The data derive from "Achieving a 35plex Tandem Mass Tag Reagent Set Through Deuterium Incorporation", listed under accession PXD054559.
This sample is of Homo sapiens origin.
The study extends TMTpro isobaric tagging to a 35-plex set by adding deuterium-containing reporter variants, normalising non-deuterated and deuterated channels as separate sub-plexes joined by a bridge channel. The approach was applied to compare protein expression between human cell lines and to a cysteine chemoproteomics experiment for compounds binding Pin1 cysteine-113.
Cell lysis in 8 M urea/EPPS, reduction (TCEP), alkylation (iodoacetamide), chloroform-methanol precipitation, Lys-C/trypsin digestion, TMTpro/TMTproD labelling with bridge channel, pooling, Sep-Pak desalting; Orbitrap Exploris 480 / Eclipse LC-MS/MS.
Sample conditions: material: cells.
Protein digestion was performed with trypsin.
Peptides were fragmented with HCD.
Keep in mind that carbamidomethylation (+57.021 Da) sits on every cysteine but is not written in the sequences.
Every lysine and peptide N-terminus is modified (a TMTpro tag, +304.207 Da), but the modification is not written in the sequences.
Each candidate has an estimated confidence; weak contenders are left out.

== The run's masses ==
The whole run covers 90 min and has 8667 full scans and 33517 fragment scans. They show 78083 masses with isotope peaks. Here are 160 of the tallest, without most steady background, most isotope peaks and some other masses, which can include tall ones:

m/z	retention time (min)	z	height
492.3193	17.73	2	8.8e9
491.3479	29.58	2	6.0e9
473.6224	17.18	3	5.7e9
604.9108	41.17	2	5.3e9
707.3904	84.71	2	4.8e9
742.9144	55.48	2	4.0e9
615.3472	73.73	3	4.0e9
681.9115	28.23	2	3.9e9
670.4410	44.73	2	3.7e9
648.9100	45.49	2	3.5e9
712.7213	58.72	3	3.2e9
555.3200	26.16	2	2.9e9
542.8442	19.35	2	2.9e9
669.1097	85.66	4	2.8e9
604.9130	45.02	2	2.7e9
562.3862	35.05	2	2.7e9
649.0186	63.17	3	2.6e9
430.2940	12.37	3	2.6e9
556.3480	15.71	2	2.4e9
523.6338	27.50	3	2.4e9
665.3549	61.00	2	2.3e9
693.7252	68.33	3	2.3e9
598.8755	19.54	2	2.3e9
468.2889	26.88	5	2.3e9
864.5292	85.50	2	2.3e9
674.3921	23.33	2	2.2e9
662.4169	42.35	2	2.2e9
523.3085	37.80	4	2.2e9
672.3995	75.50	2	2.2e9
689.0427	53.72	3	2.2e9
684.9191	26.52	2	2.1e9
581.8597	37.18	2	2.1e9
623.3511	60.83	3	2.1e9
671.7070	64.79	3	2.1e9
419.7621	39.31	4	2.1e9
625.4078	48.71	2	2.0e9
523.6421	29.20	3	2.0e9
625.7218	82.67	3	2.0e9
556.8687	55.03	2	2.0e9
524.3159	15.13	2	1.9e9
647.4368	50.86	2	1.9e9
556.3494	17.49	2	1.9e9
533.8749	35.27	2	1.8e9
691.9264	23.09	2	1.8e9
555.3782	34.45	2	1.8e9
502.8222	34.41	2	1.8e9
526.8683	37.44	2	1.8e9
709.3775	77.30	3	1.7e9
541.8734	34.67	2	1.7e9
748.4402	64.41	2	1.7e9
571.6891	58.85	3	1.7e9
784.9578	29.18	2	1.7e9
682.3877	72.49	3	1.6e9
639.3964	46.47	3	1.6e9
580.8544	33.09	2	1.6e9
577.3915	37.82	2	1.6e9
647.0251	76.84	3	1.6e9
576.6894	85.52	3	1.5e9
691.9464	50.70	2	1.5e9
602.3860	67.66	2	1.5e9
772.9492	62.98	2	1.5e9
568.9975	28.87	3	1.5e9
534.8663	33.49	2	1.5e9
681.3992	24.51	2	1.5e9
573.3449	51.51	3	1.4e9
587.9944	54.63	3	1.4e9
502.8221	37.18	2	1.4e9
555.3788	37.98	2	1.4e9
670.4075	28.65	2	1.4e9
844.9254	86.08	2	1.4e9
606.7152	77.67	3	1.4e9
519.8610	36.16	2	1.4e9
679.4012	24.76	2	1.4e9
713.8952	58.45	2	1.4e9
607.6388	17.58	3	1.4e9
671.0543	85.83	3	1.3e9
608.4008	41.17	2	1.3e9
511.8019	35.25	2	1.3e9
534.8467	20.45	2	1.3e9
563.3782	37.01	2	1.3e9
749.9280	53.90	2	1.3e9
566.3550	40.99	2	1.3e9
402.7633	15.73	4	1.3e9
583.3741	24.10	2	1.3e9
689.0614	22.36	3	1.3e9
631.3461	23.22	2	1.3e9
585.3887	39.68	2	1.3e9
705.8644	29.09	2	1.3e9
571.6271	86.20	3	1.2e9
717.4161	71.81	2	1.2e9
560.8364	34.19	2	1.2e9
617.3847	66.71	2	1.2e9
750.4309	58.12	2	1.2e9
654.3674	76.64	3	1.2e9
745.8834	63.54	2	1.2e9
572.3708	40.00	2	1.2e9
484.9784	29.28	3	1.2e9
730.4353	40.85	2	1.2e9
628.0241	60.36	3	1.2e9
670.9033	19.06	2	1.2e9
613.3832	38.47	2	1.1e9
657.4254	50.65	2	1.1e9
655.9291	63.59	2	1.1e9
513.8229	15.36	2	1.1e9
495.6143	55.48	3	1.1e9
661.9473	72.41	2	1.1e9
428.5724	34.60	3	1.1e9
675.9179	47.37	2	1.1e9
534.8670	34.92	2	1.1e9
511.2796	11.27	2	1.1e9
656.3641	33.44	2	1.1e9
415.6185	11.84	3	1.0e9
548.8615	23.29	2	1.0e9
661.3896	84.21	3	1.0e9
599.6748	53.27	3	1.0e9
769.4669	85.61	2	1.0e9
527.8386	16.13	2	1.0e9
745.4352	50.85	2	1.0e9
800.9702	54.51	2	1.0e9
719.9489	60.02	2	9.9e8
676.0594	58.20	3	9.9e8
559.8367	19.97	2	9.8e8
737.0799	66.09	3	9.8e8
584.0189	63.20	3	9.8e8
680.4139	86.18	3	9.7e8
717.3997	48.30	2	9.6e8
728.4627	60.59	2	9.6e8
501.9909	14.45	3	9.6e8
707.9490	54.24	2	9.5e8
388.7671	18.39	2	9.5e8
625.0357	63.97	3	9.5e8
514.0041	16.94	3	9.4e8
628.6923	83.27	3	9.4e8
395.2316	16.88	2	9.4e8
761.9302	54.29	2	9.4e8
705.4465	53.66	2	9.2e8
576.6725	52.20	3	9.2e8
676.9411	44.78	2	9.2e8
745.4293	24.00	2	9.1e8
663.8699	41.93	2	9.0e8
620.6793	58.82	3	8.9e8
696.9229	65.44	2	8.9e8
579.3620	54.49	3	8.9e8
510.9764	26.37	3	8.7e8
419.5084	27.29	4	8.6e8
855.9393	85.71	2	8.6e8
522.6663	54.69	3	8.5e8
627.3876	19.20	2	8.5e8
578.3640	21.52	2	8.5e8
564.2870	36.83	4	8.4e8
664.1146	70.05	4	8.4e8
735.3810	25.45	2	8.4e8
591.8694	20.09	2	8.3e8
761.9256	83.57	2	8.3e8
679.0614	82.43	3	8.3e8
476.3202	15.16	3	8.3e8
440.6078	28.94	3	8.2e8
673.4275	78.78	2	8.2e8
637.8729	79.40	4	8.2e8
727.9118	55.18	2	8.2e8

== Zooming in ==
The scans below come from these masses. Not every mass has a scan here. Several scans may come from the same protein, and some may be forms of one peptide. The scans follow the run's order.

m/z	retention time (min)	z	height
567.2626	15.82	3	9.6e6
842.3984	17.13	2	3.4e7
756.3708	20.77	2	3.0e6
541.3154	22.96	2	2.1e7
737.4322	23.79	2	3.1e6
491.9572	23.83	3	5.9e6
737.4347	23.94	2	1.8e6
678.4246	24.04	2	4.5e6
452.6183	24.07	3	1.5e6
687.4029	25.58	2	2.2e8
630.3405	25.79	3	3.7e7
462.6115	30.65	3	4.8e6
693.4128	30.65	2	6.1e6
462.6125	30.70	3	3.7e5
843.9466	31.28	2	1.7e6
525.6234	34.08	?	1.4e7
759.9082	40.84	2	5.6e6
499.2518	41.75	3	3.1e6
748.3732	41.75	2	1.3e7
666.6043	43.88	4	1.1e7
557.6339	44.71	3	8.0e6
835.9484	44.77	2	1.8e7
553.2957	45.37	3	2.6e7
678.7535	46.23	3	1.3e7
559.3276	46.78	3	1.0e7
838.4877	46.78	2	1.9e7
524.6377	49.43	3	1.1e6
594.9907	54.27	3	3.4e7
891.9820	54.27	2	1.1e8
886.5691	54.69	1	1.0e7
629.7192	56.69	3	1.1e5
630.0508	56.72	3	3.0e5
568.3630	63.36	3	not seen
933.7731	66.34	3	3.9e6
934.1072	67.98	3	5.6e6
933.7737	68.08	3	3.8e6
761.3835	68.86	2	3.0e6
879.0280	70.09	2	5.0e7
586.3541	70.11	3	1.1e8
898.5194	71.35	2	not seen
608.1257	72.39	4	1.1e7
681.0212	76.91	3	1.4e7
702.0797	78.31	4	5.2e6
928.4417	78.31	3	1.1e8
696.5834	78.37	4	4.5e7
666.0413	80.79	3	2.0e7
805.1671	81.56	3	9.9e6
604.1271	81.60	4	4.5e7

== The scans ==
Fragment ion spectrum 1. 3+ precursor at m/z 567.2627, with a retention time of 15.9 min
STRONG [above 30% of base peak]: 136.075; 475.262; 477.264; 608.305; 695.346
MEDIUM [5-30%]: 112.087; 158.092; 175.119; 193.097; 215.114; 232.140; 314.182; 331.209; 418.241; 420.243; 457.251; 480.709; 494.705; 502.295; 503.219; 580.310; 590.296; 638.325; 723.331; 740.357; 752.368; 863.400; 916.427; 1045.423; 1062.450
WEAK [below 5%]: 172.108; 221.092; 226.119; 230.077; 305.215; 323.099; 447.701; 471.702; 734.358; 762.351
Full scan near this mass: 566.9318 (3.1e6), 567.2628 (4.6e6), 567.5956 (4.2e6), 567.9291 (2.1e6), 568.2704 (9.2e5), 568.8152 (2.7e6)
What it could be:
1) DGMDN(-17.03)QGGYGSVGR [weak, 60%]
2) DGMDNQ(-17.03)GGYGSVGR [very weak, 15%]
Protein: Heterogeneous nuclear ribonucleoprotein H3 (HNRNPH3, P31942), if the peptide is right
Peak annotations, assuming the first:
112.087 → imm(R-NH3)
136.075 → imm(Y)
158.092 → y1-NH3
175.119 → y1
193.097 → internal-GY-CO
215.114 → y2-NH3
221.092 → internal-GY
232.140 → y2
305.215 → cleaved tag
314.182 → y3-NH3
331.209 → y3
418.241 → y4
420.243 → b1
457.251 → y5-H2O
475.262 → y5
477.264 → b2
480.709 → y10-NH3++
580.310 → a3
590.296 → b3-H2O
608.305 → b3
638.325 → y6
695.346 → y7
723.331 → b4
734.358 → y8-H2O
752.368 → y8
863.400 → y9-NH3
1045.423 → b8-NH3
1062.450 → b8

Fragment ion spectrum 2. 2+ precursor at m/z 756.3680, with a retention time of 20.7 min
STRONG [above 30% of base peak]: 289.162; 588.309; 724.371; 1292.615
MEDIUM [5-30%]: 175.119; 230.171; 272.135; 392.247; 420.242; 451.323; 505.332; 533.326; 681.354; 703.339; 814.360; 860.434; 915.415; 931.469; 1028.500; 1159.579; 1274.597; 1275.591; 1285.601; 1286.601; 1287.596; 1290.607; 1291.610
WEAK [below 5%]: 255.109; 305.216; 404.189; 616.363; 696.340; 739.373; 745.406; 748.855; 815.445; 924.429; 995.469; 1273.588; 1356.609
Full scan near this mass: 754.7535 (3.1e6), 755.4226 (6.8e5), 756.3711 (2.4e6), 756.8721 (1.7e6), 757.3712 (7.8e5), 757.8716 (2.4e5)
What it could be:
1) DIM(+15.99)EDAIDNR [very strong, 99%]
Protein: Syntaxin-binding protein 3 (STXBP3, O00186)
Peak annotations:
175.119 → y1
272.135 → y2-NH3
289.162 → y2
305.216 → cleaved tag
392.247 → a1
404.189 → y3
420.242 → b1
505.332 → a2
533.326 → b2
588.309 → y5
616.363 → b3-CH4SO
703.339 → y6
724.371 → p-CH4SO++
745.406 → b4-CH4SO
860.434 → b5-CH4SO
915.415 → y8-CH4SO
924.429 → b5
931.469 → b6-CH4SO
995.469 → b6
1028.500 → y9-CH4SO
1159.579 → b8-CH4SO

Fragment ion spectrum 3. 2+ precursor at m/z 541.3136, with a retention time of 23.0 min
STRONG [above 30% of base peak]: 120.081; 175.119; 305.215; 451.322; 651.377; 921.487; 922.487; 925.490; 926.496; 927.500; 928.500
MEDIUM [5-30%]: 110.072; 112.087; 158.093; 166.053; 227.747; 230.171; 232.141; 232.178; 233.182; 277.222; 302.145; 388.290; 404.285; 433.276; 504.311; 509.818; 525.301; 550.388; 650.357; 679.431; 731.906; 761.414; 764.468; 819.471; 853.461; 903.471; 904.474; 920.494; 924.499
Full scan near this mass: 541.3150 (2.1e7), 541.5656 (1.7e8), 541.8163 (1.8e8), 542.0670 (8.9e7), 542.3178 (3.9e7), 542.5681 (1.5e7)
What it could be: not identified

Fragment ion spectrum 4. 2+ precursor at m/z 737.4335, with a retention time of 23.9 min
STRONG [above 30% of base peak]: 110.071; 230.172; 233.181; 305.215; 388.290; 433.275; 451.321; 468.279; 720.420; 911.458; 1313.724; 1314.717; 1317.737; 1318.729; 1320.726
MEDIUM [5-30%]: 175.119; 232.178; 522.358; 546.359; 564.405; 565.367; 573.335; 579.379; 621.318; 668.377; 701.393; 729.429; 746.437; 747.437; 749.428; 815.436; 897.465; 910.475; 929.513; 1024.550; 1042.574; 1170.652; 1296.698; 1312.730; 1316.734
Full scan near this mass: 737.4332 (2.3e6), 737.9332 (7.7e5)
What it could be:
1) QIAEYNK [very strong, 98%]
Protein: Intraflagellar transport protein 74 homolog (IFT74, Q96LB3)
Peak annotations:
305.215 → cleaved tag
433.275 → b1
451.321 → y1
546.359 → b2
565.367 → y2
746.437 → b4

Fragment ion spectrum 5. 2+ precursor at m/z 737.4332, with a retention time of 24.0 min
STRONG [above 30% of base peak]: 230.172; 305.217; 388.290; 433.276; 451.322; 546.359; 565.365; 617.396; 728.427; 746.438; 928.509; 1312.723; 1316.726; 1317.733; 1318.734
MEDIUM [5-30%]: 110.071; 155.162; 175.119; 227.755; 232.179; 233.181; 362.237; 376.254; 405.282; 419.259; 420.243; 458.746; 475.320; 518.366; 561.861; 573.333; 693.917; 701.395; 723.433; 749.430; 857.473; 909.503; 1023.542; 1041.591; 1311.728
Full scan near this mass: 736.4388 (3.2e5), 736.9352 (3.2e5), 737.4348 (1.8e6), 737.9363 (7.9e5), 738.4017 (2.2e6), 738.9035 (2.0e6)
The same precursor as scan 4 and at about the same time. Recurring here: that scan's b1, b2, b4, y1 and y2.
What it could be:
1) QIAEYNK [very strong, 99%]
Protein: Intraflagellar transport protein 74 homolog (IFT74, Q96LB3)
Peak annotations:
305.217 → cleaved tag
405.282 → a1
433.276 → b1
451.322 → y1
518.366 → a2
546.359 → b2
565.365 → y2
617.396 → b3
728.427 → y3
746.438 → b4
857.473 → y4
909.503 → b5
928.509 → y5
1023.542 → b6
1041.591 → y6

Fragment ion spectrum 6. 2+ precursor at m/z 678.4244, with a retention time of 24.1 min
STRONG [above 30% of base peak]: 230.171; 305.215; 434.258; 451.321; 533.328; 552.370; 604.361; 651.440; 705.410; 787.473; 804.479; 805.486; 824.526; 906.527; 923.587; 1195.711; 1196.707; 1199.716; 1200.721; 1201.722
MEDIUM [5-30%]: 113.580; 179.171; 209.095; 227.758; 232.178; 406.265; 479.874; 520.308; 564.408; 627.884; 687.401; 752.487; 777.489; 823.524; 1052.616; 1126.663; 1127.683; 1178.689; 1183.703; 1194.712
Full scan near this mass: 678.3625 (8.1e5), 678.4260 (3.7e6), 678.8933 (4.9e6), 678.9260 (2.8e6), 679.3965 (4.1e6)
What it could be:
1) EVATVTK [very strong, 99%]
Protein: DNA-directed RNA polymerase III subunit RPC5 (POLR3E, Q9NVU0)
Peak annotations:
305.215 → cleaved tag
406.265 → a1
434.258 → b1
451.321 → y1
533.328 → b2
552.370 → y2
604.361 → b3
651.440 → y3
687.401 → b4-H2O
705.410 → b4
752.487 → y4
804.479 → b5
823.524 → y5

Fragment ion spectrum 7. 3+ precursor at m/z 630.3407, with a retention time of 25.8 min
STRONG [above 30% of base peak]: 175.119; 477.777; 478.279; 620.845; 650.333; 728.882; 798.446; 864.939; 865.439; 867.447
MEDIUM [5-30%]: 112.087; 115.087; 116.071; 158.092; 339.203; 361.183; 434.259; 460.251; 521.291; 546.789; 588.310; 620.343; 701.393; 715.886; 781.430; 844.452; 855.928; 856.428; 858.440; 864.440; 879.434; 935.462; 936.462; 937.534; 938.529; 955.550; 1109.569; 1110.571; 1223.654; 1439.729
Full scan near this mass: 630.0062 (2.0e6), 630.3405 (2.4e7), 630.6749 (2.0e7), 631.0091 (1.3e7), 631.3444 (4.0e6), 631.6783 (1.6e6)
What it could be:
1) ESELGDRPLQVGER [very strong, 99%]
Protein: Structural maintenance of chromosomes flexible hinge domain-containing protein 1 (SMCHD1, A6NHR9)
Peak annotations:
112.087 → imm(R-NH3)
158.092 → y1-NH3
175.119 → y1
339.203 → internal-PLQ
361.183 → y3
434.259 → b1
460.251 → y4
477.777 → y8++
478.279 → y8++ isotope
521.291 → b2
588.310 → y5
620.343 → y11++
650.333 → b3
701.393 → y6
798.446 → y7
935.462 → b6
936.462 → b6 isotope
1109.569 → y10-NH3

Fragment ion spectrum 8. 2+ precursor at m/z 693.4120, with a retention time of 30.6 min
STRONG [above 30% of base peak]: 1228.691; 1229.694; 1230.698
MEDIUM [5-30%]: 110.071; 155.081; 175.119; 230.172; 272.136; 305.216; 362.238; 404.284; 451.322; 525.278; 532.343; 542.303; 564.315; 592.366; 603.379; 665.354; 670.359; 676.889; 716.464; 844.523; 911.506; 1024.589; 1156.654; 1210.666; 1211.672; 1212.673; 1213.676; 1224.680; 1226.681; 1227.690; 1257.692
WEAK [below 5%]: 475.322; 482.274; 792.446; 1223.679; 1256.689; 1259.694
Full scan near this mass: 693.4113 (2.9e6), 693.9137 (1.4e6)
What it could be:
1) GLGAIQPGVNR [very strong, 99%]
Protein: Dachshund homolog 1 (DACH1, Q9UI36) (or a close relative)
Peak annotations:
175.119 → y1
272.136 → y2-NH3
305.216 → cleaved tag
362.238 → b1
475.322 → b2
525.278 → y5-NH3
532.343 → b3
542.303 → y5
603.379 → b4
670.359 → y6
716.464 → b5
844.523 → b6
911.506 → y9
1024.589 → y10

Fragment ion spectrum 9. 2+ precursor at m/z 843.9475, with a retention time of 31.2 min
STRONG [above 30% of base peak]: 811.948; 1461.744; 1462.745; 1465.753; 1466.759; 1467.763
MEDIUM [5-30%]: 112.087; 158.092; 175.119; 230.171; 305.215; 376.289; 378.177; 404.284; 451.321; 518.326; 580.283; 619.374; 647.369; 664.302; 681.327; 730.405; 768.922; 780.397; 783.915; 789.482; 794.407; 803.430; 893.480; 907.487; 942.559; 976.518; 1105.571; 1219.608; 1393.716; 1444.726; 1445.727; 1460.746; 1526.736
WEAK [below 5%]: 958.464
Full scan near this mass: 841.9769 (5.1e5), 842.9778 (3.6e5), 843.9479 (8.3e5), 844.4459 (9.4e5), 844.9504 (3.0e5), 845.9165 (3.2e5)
What it could be:
1) VNEM(+15.99)IVTGQYGR [very strong, 99%]
Protein: Large ribosomal subunit protein bL21m (MRPL21, Q7Z2W9)
Peak annotations:
112.087 → imm(R-NH3)
158.092 → y1-NH3
175.119 → y1
305.215 → cleaved tag
376.289 → a1
378.177 → y3-NH3
404.284 → b1
518.326 → b2
580.283 → y5
619.374 → a3
647.369 → b3
664.302 → y6-NH3
681.327 → y6
730.405 → b4-CH4SO
780.397 → y7
794.407 → b4
811.948 → p-CH4SO++
893.480 → y8
907.487 → b5
942.559 → b6-CH4SO
976.518 → y9-CH4SO
1219.608 → y11-CH4SO

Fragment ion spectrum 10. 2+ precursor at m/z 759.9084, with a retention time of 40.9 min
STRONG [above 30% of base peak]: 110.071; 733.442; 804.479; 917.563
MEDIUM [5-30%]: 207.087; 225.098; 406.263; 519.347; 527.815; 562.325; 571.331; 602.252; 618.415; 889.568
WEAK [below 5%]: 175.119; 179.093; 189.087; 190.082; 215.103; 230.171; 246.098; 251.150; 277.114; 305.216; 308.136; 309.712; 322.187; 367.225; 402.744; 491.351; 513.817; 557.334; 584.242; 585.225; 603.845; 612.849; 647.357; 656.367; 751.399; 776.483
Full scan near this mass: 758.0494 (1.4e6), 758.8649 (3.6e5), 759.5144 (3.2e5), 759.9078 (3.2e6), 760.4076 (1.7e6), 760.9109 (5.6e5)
What it could be:
1) TIVDALHSTSGN [very strong, 99%]
Protein: Intraflagellar transport protein 74 homolog (IFT74, Q96LB3)
Peak annotations:
110.071 → imm(H)
189.087 → internal-ST
190.082 → y2
207.087 → internal-HS-H2O
215.103 → internal-VD
225.098 → internal-HS
251.150 → internal-LH
277.114 → y3
305.216 → cleaved tag
322.187 → internal-ALH
406.263 → b1
491.351 → a2
519.347 → b2
527.815 → b7++
562.325 → b8-H2O++
571.331 → b8++
584.242 → y6-H2O
585.225 → y6-NH3
602.252 → y6
612.849 → b9-H2O++
618.415 → b3
656.367 → b10-H2O++
733.442 → b4
751.399 → p-NH3++
776.483 → a5
804.479 → b5
889.568 → a6
917.563 → b6

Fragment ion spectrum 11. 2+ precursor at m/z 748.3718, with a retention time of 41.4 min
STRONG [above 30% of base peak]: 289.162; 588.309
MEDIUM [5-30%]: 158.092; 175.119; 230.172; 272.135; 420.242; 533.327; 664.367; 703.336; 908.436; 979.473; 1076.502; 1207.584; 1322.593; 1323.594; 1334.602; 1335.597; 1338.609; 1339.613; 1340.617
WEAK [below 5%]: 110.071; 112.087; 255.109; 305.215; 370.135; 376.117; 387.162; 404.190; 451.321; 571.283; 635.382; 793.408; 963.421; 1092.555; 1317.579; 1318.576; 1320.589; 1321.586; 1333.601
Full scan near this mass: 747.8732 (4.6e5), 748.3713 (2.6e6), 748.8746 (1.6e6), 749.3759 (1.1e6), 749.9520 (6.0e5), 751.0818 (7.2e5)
Relative to scan 2, the neutral mass is about 15.99 Da lighter. Shared peaks include that scan's b1, b2, y1, y2, y3, y5 and y6. Shifted by that mass: that scan's b5 to 908.436, b6 to 979.473.
What it could be:
1) DIMEDAIDNR [very strong, 99%]
Protein: Syntaxin-binding protein 3 (STXBP3, O00186)
Peak annotations:
112.087 → imm(R-NH3)
158.092 → y1-NH3
175.119 → y1
272.135 → y2-NH3
289.162 → y2
305.215 → cleaved tag
376.117 → internal-MED
387.162 → y3-NH3
404.190 → y3
420.242 → b1
533.327 → b2
571.283 → y5-NH3
588.309 → y5
664.367 → b3
703.336 → y6
793.408 → b4
908.436 → b5
963.421 → y8
979.473 → b6
1076.502 → y9
1092.555 → b7
1207.584 → b8

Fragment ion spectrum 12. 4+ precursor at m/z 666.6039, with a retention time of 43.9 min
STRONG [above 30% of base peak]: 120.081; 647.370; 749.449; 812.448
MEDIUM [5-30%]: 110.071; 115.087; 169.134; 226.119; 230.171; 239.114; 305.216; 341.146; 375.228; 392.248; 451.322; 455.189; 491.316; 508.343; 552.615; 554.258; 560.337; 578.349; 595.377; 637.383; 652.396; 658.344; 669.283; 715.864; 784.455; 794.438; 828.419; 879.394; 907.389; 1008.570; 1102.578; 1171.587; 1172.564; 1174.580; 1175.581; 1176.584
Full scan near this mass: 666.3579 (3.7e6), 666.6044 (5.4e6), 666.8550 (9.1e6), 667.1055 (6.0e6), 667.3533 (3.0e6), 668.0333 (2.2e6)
What it could be:
1) SVSSFPVPQDNVDTHPGSGK [very strong, 99%]
Protein: Autophagy-related protein 16-1 (ATG16L1, Q676U5)
Peak annotations:
110.071 → imm(H)
120.081 → imm(F)
226.119 → internal-PQ
239.114 → internal-TH
305.216 → cleaved tag
341.146 → internal-PQD
375.228 → y5++
392.248 → b1
451.322 → y1
455.189 → internal-PQDN
491.316 → b2
508.343 → y2
552.615 → y13+++
554.258 → internal-PQDNV
560.337 → b3-H2O
578.349 → b3
595.377 → y3
647.370 → b4-H2O
652.396 → y4
669.283 → internal-PQDNVD
715.864 → y11++
749.449 → y5
784.455 → a5
794.438 → b5-H2O
812.448 → b5
828.419 → y13++
1008.570 → b7
1102.578 → y8

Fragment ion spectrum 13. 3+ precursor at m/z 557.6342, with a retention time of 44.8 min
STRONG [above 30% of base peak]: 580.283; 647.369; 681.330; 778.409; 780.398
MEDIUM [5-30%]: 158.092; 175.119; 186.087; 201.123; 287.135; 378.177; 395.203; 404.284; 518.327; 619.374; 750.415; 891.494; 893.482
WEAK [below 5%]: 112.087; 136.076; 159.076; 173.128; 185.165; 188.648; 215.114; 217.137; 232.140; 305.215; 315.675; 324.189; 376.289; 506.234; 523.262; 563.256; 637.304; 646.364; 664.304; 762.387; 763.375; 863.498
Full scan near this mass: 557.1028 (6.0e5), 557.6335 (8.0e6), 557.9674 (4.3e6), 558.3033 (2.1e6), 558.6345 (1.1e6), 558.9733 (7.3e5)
Against scan 9, the neutral mass is about 16.00 Da lighter. The peaks in common include that scan's b1, b2, b3, y1, y5, y6, y7 and y8. Shifted by that mass: scan 9's b4 to 778.409, b5 to 891.494.
What it could be:
1) VNEMIVTGQYGR [very strong, 99%]
Protein: Large ribosomal subunit protein bL21m (MRPL21, Q7Z2W9)
Peak annotations:
112.087 → imm(R-NH3)
136.076 → imm(Y)
158.092 → y1-NH3
159.076 → internal-TG
173.128 → internal-VT-CO
175.119 → y1
186.087 → internal-GQ
201.123 → internal-VT
215.114 → y2-NH3
232.140 → y2
287.135 → internal-TGQ
305.215 → cleaved tag
376.289 → a1
378.177 → y3-NH3
395.203 → y3
404.284 → b1
506.234 → y4-NH3
518.327 → b2
523.262 → y4
563.256 → y5-NH3
580.283 → y5
619.374 → a3
647.369 → b3
664.304 → y6-NH3
681.330 → y6
750.415 → a4
762.387 → y7-H2O
763.375 → y7-NH3
778.409 → b4
780.398 → y7
863.498 → a5
891.494 → b5
893.482 → y8

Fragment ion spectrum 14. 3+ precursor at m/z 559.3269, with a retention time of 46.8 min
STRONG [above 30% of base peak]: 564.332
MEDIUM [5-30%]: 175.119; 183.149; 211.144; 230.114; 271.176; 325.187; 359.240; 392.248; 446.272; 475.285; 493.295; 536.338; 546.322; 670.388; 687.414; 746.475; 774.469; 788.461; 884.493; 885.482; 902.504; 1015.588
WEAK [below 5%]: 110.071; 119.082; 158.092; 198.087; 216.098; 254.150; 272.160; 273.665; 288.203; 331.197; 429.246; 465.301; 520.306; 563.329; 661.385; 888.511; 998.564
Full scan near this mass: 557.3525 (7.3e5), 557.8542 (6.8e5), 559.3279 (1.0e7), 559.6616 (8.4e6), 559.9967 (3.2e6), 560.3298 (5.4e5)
What it could be:
1) STAPLNTQISALR [very strong, 99%]
Protein: B-cell CLL/lymphoma 9 protein (BCL9, O00512)
Peak annotations:
158.092 → y1-NH3
175.119 → y1
183.149 → internal-PL-CO
198.087 → internal-NT-H2O
211.144 → internal-PL
216.098 → internal-NT
230.114 → internal-TQ
254.150 → internal-ISA-H2O
271.176 → y2-NH3
272.160 → internal-ISA
288.203 → y2
325.187 → internal-PLN
359.240 → y3
392.248 → b1
429.246 → y4-NH3
446.272 → y4
465.301 → a2
475.285 → b2-H2O
493.295 → b2
536.338 → a3
546.322 → b3-H2O
564.332 → b3
661.385 → b4
670.388 → y6-NH3
687.414 → y6
746.475 → a5
774.469 → b5
788.461 → y7
884.493 → y8-H2O
885.482 → y8-NH3
888.511 → b6
902.504 → y8
998.564 → y9-NH3
1015.588 → y9

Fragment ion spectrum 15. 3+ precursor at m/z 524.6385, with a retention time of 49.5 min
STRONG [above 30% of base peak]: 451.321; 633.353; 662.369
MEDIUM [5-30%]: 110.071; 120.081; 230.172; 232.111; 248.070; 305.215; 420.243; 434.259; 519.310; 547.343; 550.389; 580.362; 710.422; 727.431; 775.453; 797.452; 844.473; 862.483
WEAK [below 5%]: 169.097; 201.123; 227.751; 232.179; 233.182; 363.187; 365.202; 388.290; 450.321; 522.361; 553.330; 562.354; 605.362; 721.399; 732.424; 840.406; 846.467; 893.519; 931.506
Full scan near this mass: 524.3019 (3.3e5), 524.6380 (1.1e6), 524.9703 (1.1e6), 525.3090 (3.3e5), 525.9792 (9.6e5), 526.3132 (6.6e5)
What it could be:
1) EIDISCVK [very strong, 99%]
Protein: Ephrin type-B receptor 2 (EPHB2, P29323)
Peak annotations:
201.123 → internal-IS
248.070 → internal-SC
305.215 → cleaved tag
434.259 → b1
451.321 → y1
547.343 → b2
550.389 → y2
662.369 → b3
710.422 → y3
775.453 → b4
797.452 → y4
844.473 → b5-H2O
862.483 → b5
893.519 → y5-NH3

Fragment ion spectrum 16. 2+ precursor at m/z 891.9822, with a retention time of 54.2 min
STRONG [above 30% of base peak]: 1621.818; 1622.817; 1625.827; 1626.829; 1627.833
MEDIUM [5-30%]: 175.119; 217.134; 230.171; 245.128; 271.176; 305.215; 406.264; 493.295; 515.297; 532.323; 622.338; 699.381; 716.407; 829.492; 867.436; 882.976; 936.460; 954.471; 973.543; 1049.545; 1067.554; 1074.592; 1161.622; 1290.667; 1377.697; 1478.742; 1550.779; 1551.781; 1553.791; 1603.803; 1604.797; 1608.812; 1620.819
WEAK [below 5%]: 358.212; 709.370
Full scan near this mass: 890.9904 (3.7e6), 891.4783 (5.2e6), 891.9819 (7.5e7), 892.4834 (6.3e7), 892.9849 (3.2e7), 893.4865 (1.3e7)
What it could be:
1) TSESTGSLPSPFLR [very strong, 99%]
Protein: Proteasome assembly chaperone 1 (PSMG1, O95456)
Peak annotations:
175.119 → y1
217.134 → internal-PF-CO
245.128 → internal-PF
271.176 → y2-NH3
305.215 → cleaved tag
358.212 → internal-PFL
406.264 → b1
493.295 → b2
515.297 → y4-NH3
532.323 → y4
622.338 → b3
699.381 → y6-NH3
709.370 → b4
716.407 → y6
829.492 → y7
867.436 → b6
882.976 → p-H2O++
936.460 → b7-H2O
954.471 → b7
973.543 → y9
1049.545 → b8-H2O
1067.554 → b8
1074.592 → y10
1161.622 → y11
1290.667 → y12
1377.697 → y13

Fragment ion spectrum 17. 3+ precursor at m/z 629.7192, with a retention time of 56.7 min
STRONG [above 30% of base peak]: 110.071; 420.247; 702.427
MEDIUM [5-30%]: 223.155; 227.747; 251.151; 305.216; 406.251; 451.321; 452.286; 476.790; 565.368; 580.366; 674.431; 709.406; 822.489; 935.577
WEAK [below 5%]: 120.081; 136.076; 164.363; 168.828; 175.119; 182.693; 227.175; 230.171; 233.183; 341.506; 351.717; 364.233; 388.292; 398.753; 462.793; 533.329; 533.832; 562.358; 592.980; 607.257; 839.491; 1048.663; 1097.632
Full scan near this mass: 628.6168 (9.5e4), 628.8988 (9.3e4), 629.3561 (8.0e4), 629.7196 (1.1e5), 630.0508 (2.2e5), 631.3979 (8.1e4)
What it could be:
1) FLHHLIIEEK [very strong, 99%]
Protein: Structural maintenance of chromosomes flexible hinge domain-containing protein 1 (SMCHD1, A6NHR9)
Peak annotations:
110.071 → imm(H)
120.081 → imm(F)
223.155 → internal-LH-CO
227.175 → internal-LI
251.151 → internal-LH
305.216 → cleaved tag
351.717 → b3++
364.233 → internal-HLI
420.247 → b4++
451.321 → y1
452.286 → b1
476.790 → b5++
533.329 → b6++
533.832 → b6++ isotope
562.358 → y2-H2O
565.368 → b2
580.366 → y2
674.431 → a3
702.427 → b3
709.406 → y3
822.489 → y4
839.491 → b4
935.577 → y5
1048.663 → y6

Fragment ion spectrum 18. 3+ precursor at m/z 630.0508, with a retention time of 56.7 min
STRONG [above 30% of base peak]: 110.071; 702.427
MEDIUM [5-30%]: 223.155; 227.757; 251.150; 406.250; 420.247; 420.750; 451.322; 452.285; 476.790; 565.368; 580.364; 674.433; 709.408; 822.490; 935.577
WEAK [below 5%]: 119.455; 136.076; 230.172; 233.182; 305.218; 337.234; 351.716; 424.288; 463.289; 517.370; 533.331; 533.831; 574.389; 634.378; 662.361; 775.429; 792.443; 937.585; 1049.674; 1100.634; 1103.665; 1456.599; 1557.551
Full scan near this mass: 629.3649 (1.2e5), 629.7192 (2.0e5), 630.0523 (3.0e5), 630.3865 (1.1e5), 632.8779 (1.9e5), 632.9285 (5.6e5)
What it could be:
1) FLHHLIIEEK via the M+1 peak [very strong, 99%]
Protein: Structural maintenance of chromosomes flexible hinge domain-containing protein 1 (SMCHD1, A6NHR9)
Peak annotations:
110.071 → imm(H)
223.155 → internal-LH-CO
251.150 → internal-LH
305.218 → cleaved tag
351.716 → b3++
420.247 → b4++
420.750 → b4++ isotope
424.288 → a1
451.322 → y1
452.285 → b1
476.790 → b5++
533.331 → b6++
533.831 → b6++ isotope
565.368 → b2
580.364 → y2
674.433 → a3
702.427 → b3
709.408 → y3
822.490 → y4
935.577 → y5

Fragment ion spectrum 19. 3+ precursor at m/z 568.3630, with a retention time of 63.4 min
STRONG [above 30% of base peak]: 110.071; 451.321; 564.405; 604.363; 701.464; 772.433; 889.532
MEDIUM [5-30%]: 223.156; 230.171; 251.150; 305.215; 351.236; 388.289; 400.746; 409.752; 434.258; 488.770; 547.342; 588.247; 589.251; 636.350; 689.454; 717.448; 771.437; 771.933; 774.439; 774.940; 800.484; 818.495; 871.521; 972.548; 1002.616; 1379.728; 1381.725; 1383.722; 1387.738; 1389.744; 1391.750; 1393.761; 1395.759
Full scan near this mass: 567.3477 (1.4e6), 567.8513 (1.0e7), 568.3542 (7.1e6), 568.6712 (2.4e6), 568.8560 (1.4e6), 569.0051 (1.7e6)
What it could be:
1) ELGITALHIK [very strong, 99%]
Protein: Small ribosomal subunit protein uS11 (RPS14, P62263)
Peak annotations:
110.071 → imm(H)
223.156 → internal-LH-CO
251.150 → internal-LH
305.215 → cleaved tag
351.236 → y3++
434.258 → b1
451.321 → y1
547.342 → b2
564.405 → y2
604.363 → b3
689.454 → a4
701.464 → y3
717.448 → b4
800.484 → b5-H2O
818.495 → b5
871.521 → b6-H2O
889.532 → b6
1002.616 → b7

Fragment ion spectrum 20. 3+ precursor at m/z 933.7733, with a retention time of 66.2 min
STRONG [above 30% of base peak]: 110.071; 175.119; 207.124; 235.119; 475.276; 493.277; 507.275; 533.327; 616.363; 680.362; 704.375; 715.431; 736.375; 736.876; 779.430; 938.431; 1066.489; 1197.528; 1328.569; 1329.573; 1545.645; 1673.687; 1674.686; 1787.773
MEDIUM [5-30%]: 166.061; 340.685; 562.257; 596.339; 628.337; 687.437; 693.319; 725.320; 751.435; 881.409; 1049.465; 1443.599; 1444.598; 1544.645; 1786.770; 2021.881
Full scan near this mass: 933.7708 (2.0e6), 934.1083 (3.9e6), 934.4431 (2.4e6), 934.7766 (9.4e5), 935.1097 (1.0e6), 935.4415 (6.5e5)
What it could be:
1) LDM(+15.99)VPHLETDMMQGGVYGSGGER [very strong, 99%]
Protein: A-kinase anchor protein 8-like (AKAP8L, Q9ULX6)
Peak annotations:
110.071 → imm(H)
175.119 → y1
207.124 → internal-PH-CO
235.119 → internal-PH
507.275 → b6++
533.327 → b2
562.257 → y6
616.363 → b3-CH4SO
628.337 → b8++
680.362 → b3
693.319 → internal-PHLETD
715.431 → b4-CH4SO
725.320 → y7
736.375 → b10++
736.876 → b10++ isotope
751.435 → a4
779.430 → b4
881.409 → y9
938.431 → y10
1049.465 → y11-NH3
1066.489 → y11
1197.528 → y12
1328.569 → y13
1329.573 → y13 isotope
1443.599 → y14
1444.598 → y14 isotope
1544.645 → y15
1545.645 → y15 isotope
1673.687 → y16
1674.686 → y16 isotope
1786.770 → y17
1787.773 → y17 isotope

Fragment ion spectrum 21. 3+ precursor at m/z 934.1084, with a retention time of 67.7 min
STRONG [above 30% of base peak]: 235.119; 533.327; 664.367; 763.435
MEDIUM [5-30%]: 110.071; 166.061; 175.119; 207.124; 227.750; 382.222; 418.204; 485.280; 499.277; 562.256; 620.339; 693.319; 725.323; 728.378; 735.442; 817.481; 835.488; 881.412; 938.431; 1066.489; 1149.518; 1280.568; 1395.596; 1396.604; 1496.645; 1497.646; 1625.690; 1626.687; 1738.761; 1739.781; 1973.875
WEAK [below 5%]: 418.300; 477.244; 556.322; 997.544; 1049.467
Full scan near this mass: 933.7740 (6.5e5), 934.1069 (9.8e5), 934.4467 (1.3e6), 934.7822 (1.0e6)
What it could be:
1) LDMVPHLETDM(+15.99)MQGGVYGSGGER via the M+1 peak [weak, 55%]
2) LDMVPHLETDMM(+15.99)QGGVYGSGGER via the M+1 peak [weak, 45%]
Protein: A-kinase anchor protein 8-like (AKAP8L, Q9ULX6)
Peak annotations, assuming the first:
110.071 → imm(H)
175.119 → y1
207.124 → internal-PH-CO
235.119 → internal-PH
418.204 → y4
418.300 → b1
477.244 → internal-PHLE
499.277 → b6++
533.327 → b2
562.256 → y6
620.339 → b8++
664.367 → b3
693.319 → internal-PHLETD
725.323 → y7
728.378 → b10++
735.442 → a4
763.435 → b4
881.412 → y9
938.431 → y10
997.544 → b6
1049.467 → y11-NH3
1066.489 → y11
1280.568 → y13-CH4SO
1395.596 → y14-CH4SO
1396.604 → y14-CH4SO isotope
1496.645 → y15-CH4SO
1497.646 → y15-CH4SO isotope
1625.690 → y16-CH4SO
1626.687 → y16-CH4SO isotope
1738.761 → y17-CH4SO

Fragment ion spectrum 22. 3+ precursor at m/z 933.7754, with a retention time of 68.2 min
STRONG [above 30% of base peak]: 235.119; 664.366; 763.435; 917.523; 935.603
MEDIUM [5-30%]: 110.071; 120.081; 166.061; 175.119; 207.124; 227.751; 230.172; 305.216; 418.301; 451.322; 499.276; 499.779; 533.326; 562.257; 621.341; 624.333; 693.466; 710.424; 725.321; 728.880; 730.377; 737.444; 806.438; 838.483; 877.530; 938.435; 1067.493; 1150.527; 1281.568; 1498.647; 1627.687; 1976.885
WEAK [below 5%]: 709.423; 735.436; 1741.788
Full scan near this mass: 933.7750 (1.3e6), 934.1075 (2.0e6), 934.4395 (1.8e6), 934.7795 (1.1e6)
What it could be:
1) LDMVPHLETDMM(+15.99)QGGVYGSGGER [weak, 45%]
2) LDMVPHLETDM(+15.99)MQGGVYGSGGER [weak, 40%]
Protein: A-kinase anchor protein 8-like (AKAP8L, Q9ULX6)
Peak annotations, assuming the first:
110.071 → imm(H)
175.119 → y1
305.216 → cleaved tag
418.301 → b1
499.276 → b6++
533.326 → b2
562.257 → y6
664.366 → b3
725.321 → y7
735.436 → a4
763.435 → b4
938.435 → y10

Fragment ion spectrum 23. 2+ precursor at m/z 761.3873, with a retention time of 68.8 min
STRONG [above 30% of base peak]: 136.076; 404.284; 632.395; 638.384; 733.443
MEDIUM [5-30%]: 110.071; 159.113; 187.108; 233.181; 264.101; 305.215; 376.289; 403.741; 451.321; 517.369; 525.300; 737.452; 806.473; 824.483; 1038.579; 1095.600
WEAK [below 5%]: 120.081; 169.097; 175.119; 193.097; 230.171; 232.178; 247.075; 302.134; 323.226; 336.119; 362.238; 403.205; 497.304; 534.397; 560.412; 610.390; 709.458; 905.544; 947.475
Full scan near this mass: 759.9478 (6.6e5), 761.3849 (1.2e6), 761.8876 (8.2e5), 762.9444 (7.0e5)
What it could be:
1) GYLVSVDGYMN [very strong, 99%]
Protein: Small nuclear ribonucleoprotein F (SNRPF, P62306)
Peak annotations:
136.076 → imm(Y)
159.113 → internal-VS-CO
169.097 → internal-VS-H2O
187.108 → internal-VS
247.075 → y2-NH3
264.101 → y2
302.134 → internal-SVD
305.215 → cleaved tag
336.119 → internal-DGY
362.238 → b1
497.304 → a2
525.300 → b2
610.390 → a3
638.384 → b3
709.458 → a4
737.452 → b4
806.473 → b5-H2O
824.483 → b5
905.544 → b6-H2O
1038.579 → b7
1095.600 → b8

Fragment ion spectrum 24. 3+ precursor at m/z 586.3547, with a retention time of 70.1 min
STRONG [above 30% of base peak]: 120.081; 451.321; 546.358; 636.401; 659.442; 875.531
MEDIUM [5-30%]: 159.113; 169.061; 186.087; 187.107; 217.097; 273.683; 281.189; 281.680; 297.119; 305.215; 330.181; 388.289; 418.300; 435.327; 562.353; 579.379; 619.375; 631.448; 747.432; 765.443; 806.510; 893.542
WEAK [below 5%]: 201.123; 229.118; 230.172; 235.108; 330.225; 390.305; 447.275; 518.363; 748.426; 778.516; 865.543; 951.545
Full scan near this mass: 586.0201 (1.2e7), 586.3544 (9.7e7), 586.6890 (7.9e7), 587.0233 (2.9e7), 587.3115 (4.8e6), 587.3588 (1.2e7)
What it could be:
1) LQIFSVEGQK [very strong, 99%]
Protein: Structural maintenance of chromosomes flexible hinge domain-containing protein 1 (SMCHD1, A6NHR9)
Peak annotations:
120.081 → imm(F)
159.113 → internal-SV-CO
186.087 → internal-GQ
187.107 → internal-SV
201.123 → internal-VE-CO
217.097 → internal-FS-H2O
229.118 → internal-VE
235.108 → internal-FS
281.680 → y2-NH3++
305.215 → cleaved tag
390.305 → a1
418.300 → b1
451.321 → y1
518.363 → a2
546.358 → b2
562.353 → y2-NH3
579.379 → y2
619.375 → y3-NH3
631.448 → a3
636.401 → y3
659.442 → b3
747.432 → y4-H2O
765.443 → y4
778.516 → a4
806.510 → b4
865.543 → a5
875.531 → b5-H2O
893.542 → b5
951.545 → y6

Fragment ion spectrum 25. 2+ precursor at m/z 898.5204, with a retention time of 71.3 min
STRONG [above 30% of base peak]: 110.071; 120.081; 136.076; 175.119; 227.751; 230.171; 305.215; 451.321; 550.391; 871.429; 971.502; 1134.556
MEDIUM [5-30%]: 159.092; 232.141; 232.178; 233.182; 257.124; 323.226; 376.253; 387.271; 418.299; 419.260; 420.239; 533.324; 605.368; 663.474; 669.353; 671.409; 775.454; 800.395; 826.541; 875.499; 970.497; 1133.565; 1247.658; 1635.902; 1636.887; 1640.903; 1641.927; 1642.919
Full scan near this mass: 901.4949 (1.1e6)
What it could be:
1) NYSMAVYLVK [very strong, 99%]
Protein: E3 SUMO-protein ligase PIAS1 (PIAS1, O75925)
Peak annotations:
136.076 → imm(Y)
305.215 → cleaved tag
419.260 → b1
451.321 → y1
550.391 → y2
663.474 → y3
669.353 → b3
800.395 → b4
826.541 → y4
871.429 → b5
970.497 → b6
1133.565 → b7

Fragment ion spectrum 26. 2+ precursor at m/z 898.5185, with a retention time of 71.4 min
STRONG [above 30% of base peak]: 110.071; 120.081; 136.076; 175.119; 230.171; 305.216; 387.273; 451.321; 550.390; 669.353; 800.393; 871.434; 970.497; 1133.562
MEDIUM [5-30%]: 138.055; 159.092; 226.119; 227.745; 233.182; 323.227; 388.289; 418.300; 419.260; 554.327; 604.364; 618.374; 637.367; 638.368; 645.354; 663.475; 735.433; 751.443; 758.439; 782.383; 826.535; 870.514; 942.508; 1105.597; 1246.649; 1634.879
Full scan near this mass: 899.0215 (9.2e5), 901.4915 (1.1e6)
Same precursor as scan 25 and at about the same time. Recurring here: that scan's b4, b5, b6, b7, y1, y2, y3 and y4.
What it could be:
1) NYSMAVYLVK [very strong, 99%]
Protein: E3 SUMO-protein ligase PIAS1 (PIAS1, O75925)
Peak annotations:
136.076 → imm(Y)
305.216 → cleaved tag
419.260 → b1
451.321 → y1
550.390 → y2
554.327 → a2
663.475 → y3
669.353 → b3
782.383 → b4-H2O
800.393 → b4
826.535 → y4
871.434 → b5
942.508 → a6
970.497 → b6
1133.562 → b7
1246.649 → b8

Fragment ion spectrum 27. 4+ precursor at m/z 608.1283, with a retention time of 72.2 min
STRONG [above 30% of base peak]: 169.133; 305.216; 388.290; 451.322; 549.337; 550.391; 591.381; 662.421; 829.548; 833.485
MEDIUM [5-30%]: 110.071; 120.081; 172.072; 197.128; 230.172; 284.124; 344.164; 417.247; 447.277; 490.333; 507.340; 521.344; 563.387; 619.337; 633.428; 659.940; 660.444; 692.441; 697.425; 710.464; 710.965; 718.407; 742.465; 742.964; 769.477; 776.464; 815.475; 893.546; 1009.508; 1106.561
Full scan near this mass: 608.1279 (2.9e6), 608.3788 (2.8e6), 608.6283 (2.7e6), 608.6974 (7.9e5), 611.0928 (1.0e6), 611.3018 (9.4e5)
What it could be:
1) PFLNGLTGKPVM(+15.99)VK [very strong, 99%]
Protein: Small nuclear ribonucleoprotein F (SNRPF, P62306)
Peak annotations:
120.081 → imm(F)
169.133 → internal-PV-CO
172.072 → internal-NG
197.128 → internal-PV
305.216 → cleaved tag
344.164 → internal-PVM(+15.99)
447.277 → y5++
451.322 → y1
490.333 → internal-GK
521.344 → a2
549.337 → b2
550.391 → y2
591.381 → internal-TGK
633.428 → y3-CH4SO
662.421 → b3
697.425 → y3
710.464 → y8-CH4SO++
710.965 → y8-CH4SO++ isotope
742.465 → y8++
742.964 → y8++ isotope
776.464 → b4
815.475 → b5-H2O
829.548 → y5-CH4SO
833.485 → b5
893.546 → y5

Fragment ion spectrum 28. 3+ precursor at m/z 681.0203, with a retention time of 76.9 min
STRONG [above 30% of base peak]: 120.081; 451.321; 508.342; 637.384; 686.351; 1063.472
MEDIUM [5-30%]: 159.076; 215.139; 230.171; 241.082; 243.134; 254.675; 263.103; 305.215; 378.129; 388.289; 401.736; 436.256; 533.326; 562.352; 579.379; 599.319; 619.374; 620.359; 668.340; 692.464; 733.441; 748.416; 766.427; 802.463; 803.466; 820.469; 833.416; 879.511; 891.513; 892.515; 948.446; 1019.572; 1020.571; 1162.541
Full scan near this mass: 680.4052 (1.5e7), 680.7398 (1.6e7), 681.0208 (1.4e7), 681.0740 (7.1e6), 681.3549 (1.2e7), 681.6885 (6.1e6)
What it could be:
1) MYSFDDVLEEGK [very strong, 99%]
Protein: LIM domain only protein 7 (LMO7, Q8WWI1)
Peak annotations:
120.081 → imm(F)
215.139 → internal-LE-CO
243.134 → internal-LE
254.675 → y2++
263.103 → internal-FD
305.215 → cleaved tag
378.129 → internal-FDD
436.256 → b1
451.321 → y1
508.342 → y2
599.319 → b2
619.374 → y3-H2O
620.359 → y3-NH3
637.384 → y3
668.340 → b3-H2O
686.351 → b3
748.416 → y4-H2O
766.427 → y4
833.416 → b4
879.511 → y5
948.446 → b5
1063.472 → b6
1162.541 → b7

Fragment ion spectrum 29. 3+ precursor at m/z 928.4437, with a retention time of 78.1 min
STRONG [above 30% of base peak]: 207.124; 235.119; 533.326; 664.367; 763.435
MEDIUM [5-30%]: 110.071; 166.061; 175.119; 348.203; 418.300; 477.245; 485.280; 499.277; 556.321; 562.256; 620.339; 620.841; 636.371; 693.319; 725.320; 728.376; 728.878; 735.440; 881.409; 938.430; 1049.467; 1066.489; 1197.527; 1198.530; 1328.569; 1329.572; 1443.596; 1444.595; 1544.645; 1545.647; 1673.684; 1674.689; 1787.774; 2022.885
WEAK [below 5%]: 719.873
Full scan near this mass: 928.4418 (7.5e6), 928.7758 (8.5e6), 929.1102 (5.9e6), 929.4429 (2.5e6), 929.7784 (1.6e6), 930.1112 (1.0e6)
Relative to scan 20, the neutral mass is about 15.99 Da lighter. Shared peaks include scan 20's y9, y10, y11, y12, y13, y14, y15 and y16. Shifted by that mass, divided by the ion's charge: scan 20's b3 to 664.367, b4 to 763.435, b6++ to 499.277, b8++ to 620.339, b10++ to 728.376.
What it could be:
1) LDMVPHLETDMMQGGVYGSGGER [very strong, 99%]
Protein: A-kinase anchor protein 8-like (AKAP8L, Q9ULX6)
Peak annotations:
110.071 → imm(H)
175.119 → y1
207.124 → internal-PH-CO
235.119 → internal-PH
348.203 → internal-PHL
418.300 → b1
477.245 → internal-PHLE
499.277 → b6++
533.326 → b2
562.256 → y6
620.339 → b8++
620.841 → b8++ isotope
636.371 → a3
664.367 → b3
693.319 → internal-PHLETD
725.320 → y7
728.376 → b10++
728.878 → b10++ isotope
735.440 → a4
763.435 → b4
881.409 → y9
938.430 → y10
1049.467 → y11-NH3
1066.489 → y11
1197.527 → y12
1198.530 → y12 isotope
1328.569 → y13
1329.572 → y13 isotope
1443.596 → y14
1444.595 → y14 isotope
1544.645 → y15
1673.684 → y16

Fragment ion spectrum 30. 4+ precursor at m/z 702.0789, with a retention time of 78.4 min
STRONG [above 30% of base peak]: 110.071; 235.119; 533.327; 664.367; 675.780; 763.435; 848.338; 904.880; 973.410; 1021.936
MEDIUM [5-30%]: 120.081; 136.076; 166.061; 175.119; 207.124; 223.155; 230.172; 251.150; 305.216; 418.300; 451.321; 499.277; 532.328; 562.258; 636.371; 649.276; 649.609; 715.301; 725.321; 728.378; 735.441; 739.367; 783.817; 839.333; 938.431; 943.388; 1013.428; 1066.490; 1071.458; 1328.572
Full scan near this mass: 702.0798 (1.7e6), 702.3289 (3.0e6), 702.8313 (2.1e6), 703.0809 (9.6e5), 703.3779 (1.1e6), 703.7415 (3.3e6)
Relative to scan 29, this peptide measures about 21.98 Da heavier. Recurring here: that scan's b4, b6++, y1, y6, y7, y10, y11 and y13. Moved by the same mass, divided by the ion's charge: that scan's b10++ to 739.367.
What it could be:
1) LDMVPHLETDMMQGGVYGSGGER + a sodium ion in place of a proton (+21.982 Da) (site open) [strong, 90%]
Protein: A-kinase anchor protein 8-like (AKAP8L, Q9ULX6)
Peak annotations:
110.071 → imm(H)
136.076 → imm(Y)
175.119 → y1
207.124 → internal-PH-CO
223.155 → internal-HL-CO
235.119 → internal-PH
251.150 → internal-HL
305.216 → cleaved tag
418.300 → b1
499.277 → b6++
533.327 → b2
562.258 → y6
636.371 → a3
649.276 → y18+++
649.609 → y18+++ isotope
664.367 → b3
715.301 → internal-PHLETD(+21.98)
725.321 → y7
735.441 → a4
739.367 → b10++
763.435 → b4
783.817 → y15++
839.333 → y16-H2O++
848.338 → y16++
904.880 → y17++
938.431 → y10
973.410 → y18++
1013.428 → y19-NH3++
1021.936 → y19++
1066.490 → y11
1328.572 → y13

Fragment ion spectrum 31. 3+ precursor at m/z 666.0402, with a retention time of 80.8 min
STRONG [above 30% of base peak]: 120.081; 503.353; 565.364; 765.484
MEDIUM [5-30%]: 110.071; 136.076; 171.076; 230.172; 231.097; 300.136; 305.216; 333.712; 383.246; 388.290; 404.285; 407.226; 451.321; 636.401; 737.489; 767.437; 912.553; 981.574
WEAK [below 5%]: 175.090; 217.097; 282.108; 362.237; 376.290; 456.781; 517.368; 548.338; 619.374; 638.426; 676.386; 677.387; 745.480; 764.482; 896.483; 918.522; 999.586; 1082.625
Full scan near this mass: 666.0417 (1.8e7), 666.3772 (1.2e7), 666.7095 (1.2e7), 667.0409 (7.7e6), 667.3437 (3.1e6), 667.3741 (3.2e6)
What it could be:
1) VVYVFSTEMANK [very strong, 99%]
Protein: B-cell CLL/lymphoma 9 protein (BCL9, O00512)
Peak annotations:
120.081 → imm(F)
136.076 → imm(Y)
231.097 → internal-TE
305.216 → cleaved tag
376.290 → a1
404.285 → b1
451.321 → y1
503.353 → b2
548.338 → y2-NH3
565.364 → y2
619.374 → y3-NH3
636.401 → y3
638.426 → a3
737.489 → a4
765.484 → b4
767.437 → y4
896.483 → y5
912.553 → b5
981.574 → b6-H2O
999.586 → b6
1082.625 → b7-H2O

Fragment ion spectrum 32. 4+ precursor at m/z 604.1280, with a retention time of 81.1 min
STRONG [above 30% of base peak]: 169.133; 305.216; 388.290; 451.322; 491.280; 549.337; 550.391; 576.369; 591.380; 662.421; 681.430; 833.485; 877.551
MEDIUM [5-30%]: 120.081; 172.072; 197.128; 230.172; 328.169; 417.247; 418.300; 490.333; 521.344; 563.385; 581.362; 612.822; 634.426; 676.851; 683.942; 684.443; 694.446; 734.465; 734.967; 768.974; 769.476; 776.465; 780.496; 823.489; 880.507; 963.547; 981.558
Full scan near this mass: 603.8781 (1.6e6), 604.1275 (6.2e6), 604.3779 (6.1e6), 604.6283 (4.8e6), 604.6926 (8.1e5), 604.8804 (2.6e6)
Relative to scan 27, this peptide measures about 16.00 Da lighter. The peaks in common include scan 27's b2, b3, b4, b5, y1 and y2. Shifted by that mass, divided by the ion's charge: that scan's y3 to 681.430, y5 to 877.551, y8++ to 734.465.
What it could be:
1) PFLNGLTGKPVMVK [very strong, 99%]
Protein: Small nuclear ribonucleoprotein F (SNRPF, P62306)
Peak annotations:
120.081 → imm(F)
169.133 → internal-PV-CO
172.072 → internal-NG
197.128 → internal-PV
305.216 → cleaved tag
328.169 → internal-PVM
451.322 → y1
490.333 → internal-GK
521.344 → a2
549.337 → b2
550.391 → y2
591.380 → internal-TGK
634.426 → a3
662.421 → b3
681.430 → y3
683.942 → y7++
684.443 → y7++ isotope
734.465 → y8++
734.967 → y8++ isotope
768.974 → b9++
769.476 → b9++ isotope
776.465 → b4
780.496 → y4
833.485 → b5
877.551 → y5

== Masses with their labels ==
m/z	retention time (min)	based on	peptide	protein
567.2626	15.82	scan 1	DGMDN(-17.03)QGGYGSVGR (uncertain)	HNRNPH3, if the peptide is right
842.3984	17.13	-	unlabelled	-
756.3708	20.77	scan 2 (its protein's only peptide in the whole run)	DIM(+15.99)EDAIDNR	STXBP3 (rests on one peptide)
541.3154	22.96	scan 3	unlabelled	-
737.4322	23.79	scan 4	QIAEYNK	IFT74
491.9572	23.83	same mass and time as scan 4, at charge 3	QIAEYNK	IFT74
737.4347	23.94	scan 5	QIAEYNK	IFT74
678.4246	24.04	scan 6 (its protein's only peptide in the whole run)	EVATVTK	POLR3E (rests on one peptide)
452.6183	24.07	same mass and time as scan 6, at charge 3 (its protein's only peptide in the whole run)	EVATVTK	POLR3E (rests on one peptide)
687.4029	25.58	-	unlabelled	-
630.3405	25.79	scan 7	ESELGDRPLQVGER	SMCHD1
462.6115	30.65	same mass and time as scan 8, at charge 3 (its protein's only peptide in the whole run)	GLGAIQPGVNR	DACH1 (or a close relative) (rests on one peptide)
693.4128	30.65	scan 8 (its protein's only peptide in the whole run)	GLGAIQPGVNR	DACH1 (or a close relative) (rests on one peptide)
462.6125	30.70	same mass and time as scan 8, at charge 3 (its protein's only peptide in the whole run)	GLGAIQPGVNR	DACH1 (or a close relative) (rests on one peptide)
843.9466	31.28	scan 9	VNEM(+15.99)IVTGQYGR	MRPL21
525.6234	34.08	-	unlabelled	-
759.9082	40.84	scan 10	TIVDALHSTSGN	IFT74
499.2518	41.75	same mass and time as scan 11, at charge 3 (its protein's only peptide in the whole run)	DIMEDAIDNR	STXBP3 (rests on one peptide)
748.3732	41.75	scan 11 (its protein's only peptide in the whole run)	DIMEDAIDNR	STXBP3 (rests on one peptide)
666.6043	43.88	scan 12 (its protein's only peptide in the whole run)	SVSSFPVPQDNVDTHPGSGK	ATG16L1 (rests on one peptide)
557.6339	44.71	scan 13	VNEMIVTGQYGR	MRPL21
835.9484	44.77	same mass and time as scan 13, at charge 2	VNEMIVTGQYGR	MRPL21
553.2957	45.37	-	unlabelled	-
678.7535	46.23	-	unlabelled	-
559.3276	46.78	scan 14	STAPLNTQISALR	BCL9
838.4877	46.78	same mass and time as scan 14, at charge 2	STAPLNTQISALR	BCL9
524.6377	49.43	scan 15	EIDISCVK	EPHB2
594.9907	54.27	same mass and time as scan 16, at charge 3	TSESTGSLPSPFLR	PSMG1
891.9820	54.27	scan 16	TSESTGSLPSPFLR	PSMG1
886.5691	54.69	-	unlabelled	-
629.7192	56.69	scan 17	FLHHLIIEEK	SMCHD1
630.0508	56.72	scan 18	FLHHLIIEEK via the M+1 peak	SMCHD1
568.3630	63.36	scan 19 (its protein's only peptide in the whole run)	ELGITALHIK	RPS14 (rests on one peptide)
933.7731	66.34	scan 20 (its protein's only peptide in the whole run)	LDM(+15.99)VPHLETDMMQGGVYGSGGER	AKAP8L (rests on one peptide)
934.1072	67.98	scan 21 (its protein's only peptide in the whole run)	LDMVPHLETDM(+15.99)MQGGVYGSGGER via the M+1 peak (site uncertain)	AKAP8L (rests on one peptide)
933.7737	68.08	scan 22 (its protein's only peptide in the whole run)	LDMVPHLETDMM(+15.99)QGGVYGSGGER (site uncertain)	AKAP8L (rests on one peptide)
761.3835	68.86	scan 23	GYLVSVDGYMN	SNRPF
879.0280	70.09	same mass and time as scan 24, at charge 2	LQIFSVEGQK	SMCHD1
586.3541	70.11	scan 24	LQIFSVEGQK	SMCHD1
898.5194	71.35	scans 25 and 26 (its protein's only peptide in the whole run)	NYSMAVYLVK	PIAS1 (rests on one peptide)
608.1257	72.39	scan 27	PFLNGLTGKPVM(+15.99)VK	SNRPF
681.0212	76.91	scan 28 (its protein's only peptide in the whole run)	MYSFDDVLEEGK	LMO7 (rests on one peptide)
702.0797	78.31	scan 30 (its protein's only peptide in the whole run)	LDMVPHLETDMMQGGVYGSGGER with a sodium ion in place of a proton (+21.982 Da); the site is not settled	AKAP8L (rests on one peptide)
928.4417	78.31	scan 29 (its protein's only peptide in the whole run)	LDMVPHLETDMMQGGVYGSGGER	AKAP8L (rests on one peptide)
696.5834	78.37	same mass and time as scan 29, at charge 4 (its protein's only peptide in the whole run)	LDMVPHLETDMMQGGVYGSGGER	AKAP8L (rests on one peptide)
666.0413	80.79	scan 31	VVYVFSTEMANK	BCL9
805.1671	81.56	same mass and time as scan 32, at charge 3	PFLNGLTGKPVMVK	SNRPF
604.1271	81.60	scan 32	PFLNGLTGKPVMVK	SNRPF

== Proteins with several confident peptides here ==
- Scans 4, 5 and 10: 2 peptides of Intraflagellar transport protein 74 homolog (IFT74, Q96LB3). These scans cover residues 582-600 of its 600 residues.
- Scans 7, 17, 18 and 24: 3 peptides of Structural maintenance of chromosomes flexible hinge domain-containing protein 1 (SMCHD1, A6NHR9). These scans cover residues 37-50, 305-314 and 1039-1048 of its 2005 residues.
- Scans 14 and 31: 2 peptides of B-cell CLL/lymphoma 9 protein (BCL9, O00512). These scans cover residues 176-187 and 216-228 of its 1426 residues.
- Scans 23, 27 and 32: 2 peptides of Small nuclear ribonucleoprotein F (SNRPF, P62306). These scans cover residues 9-22 and 31-41 of its 86 residues.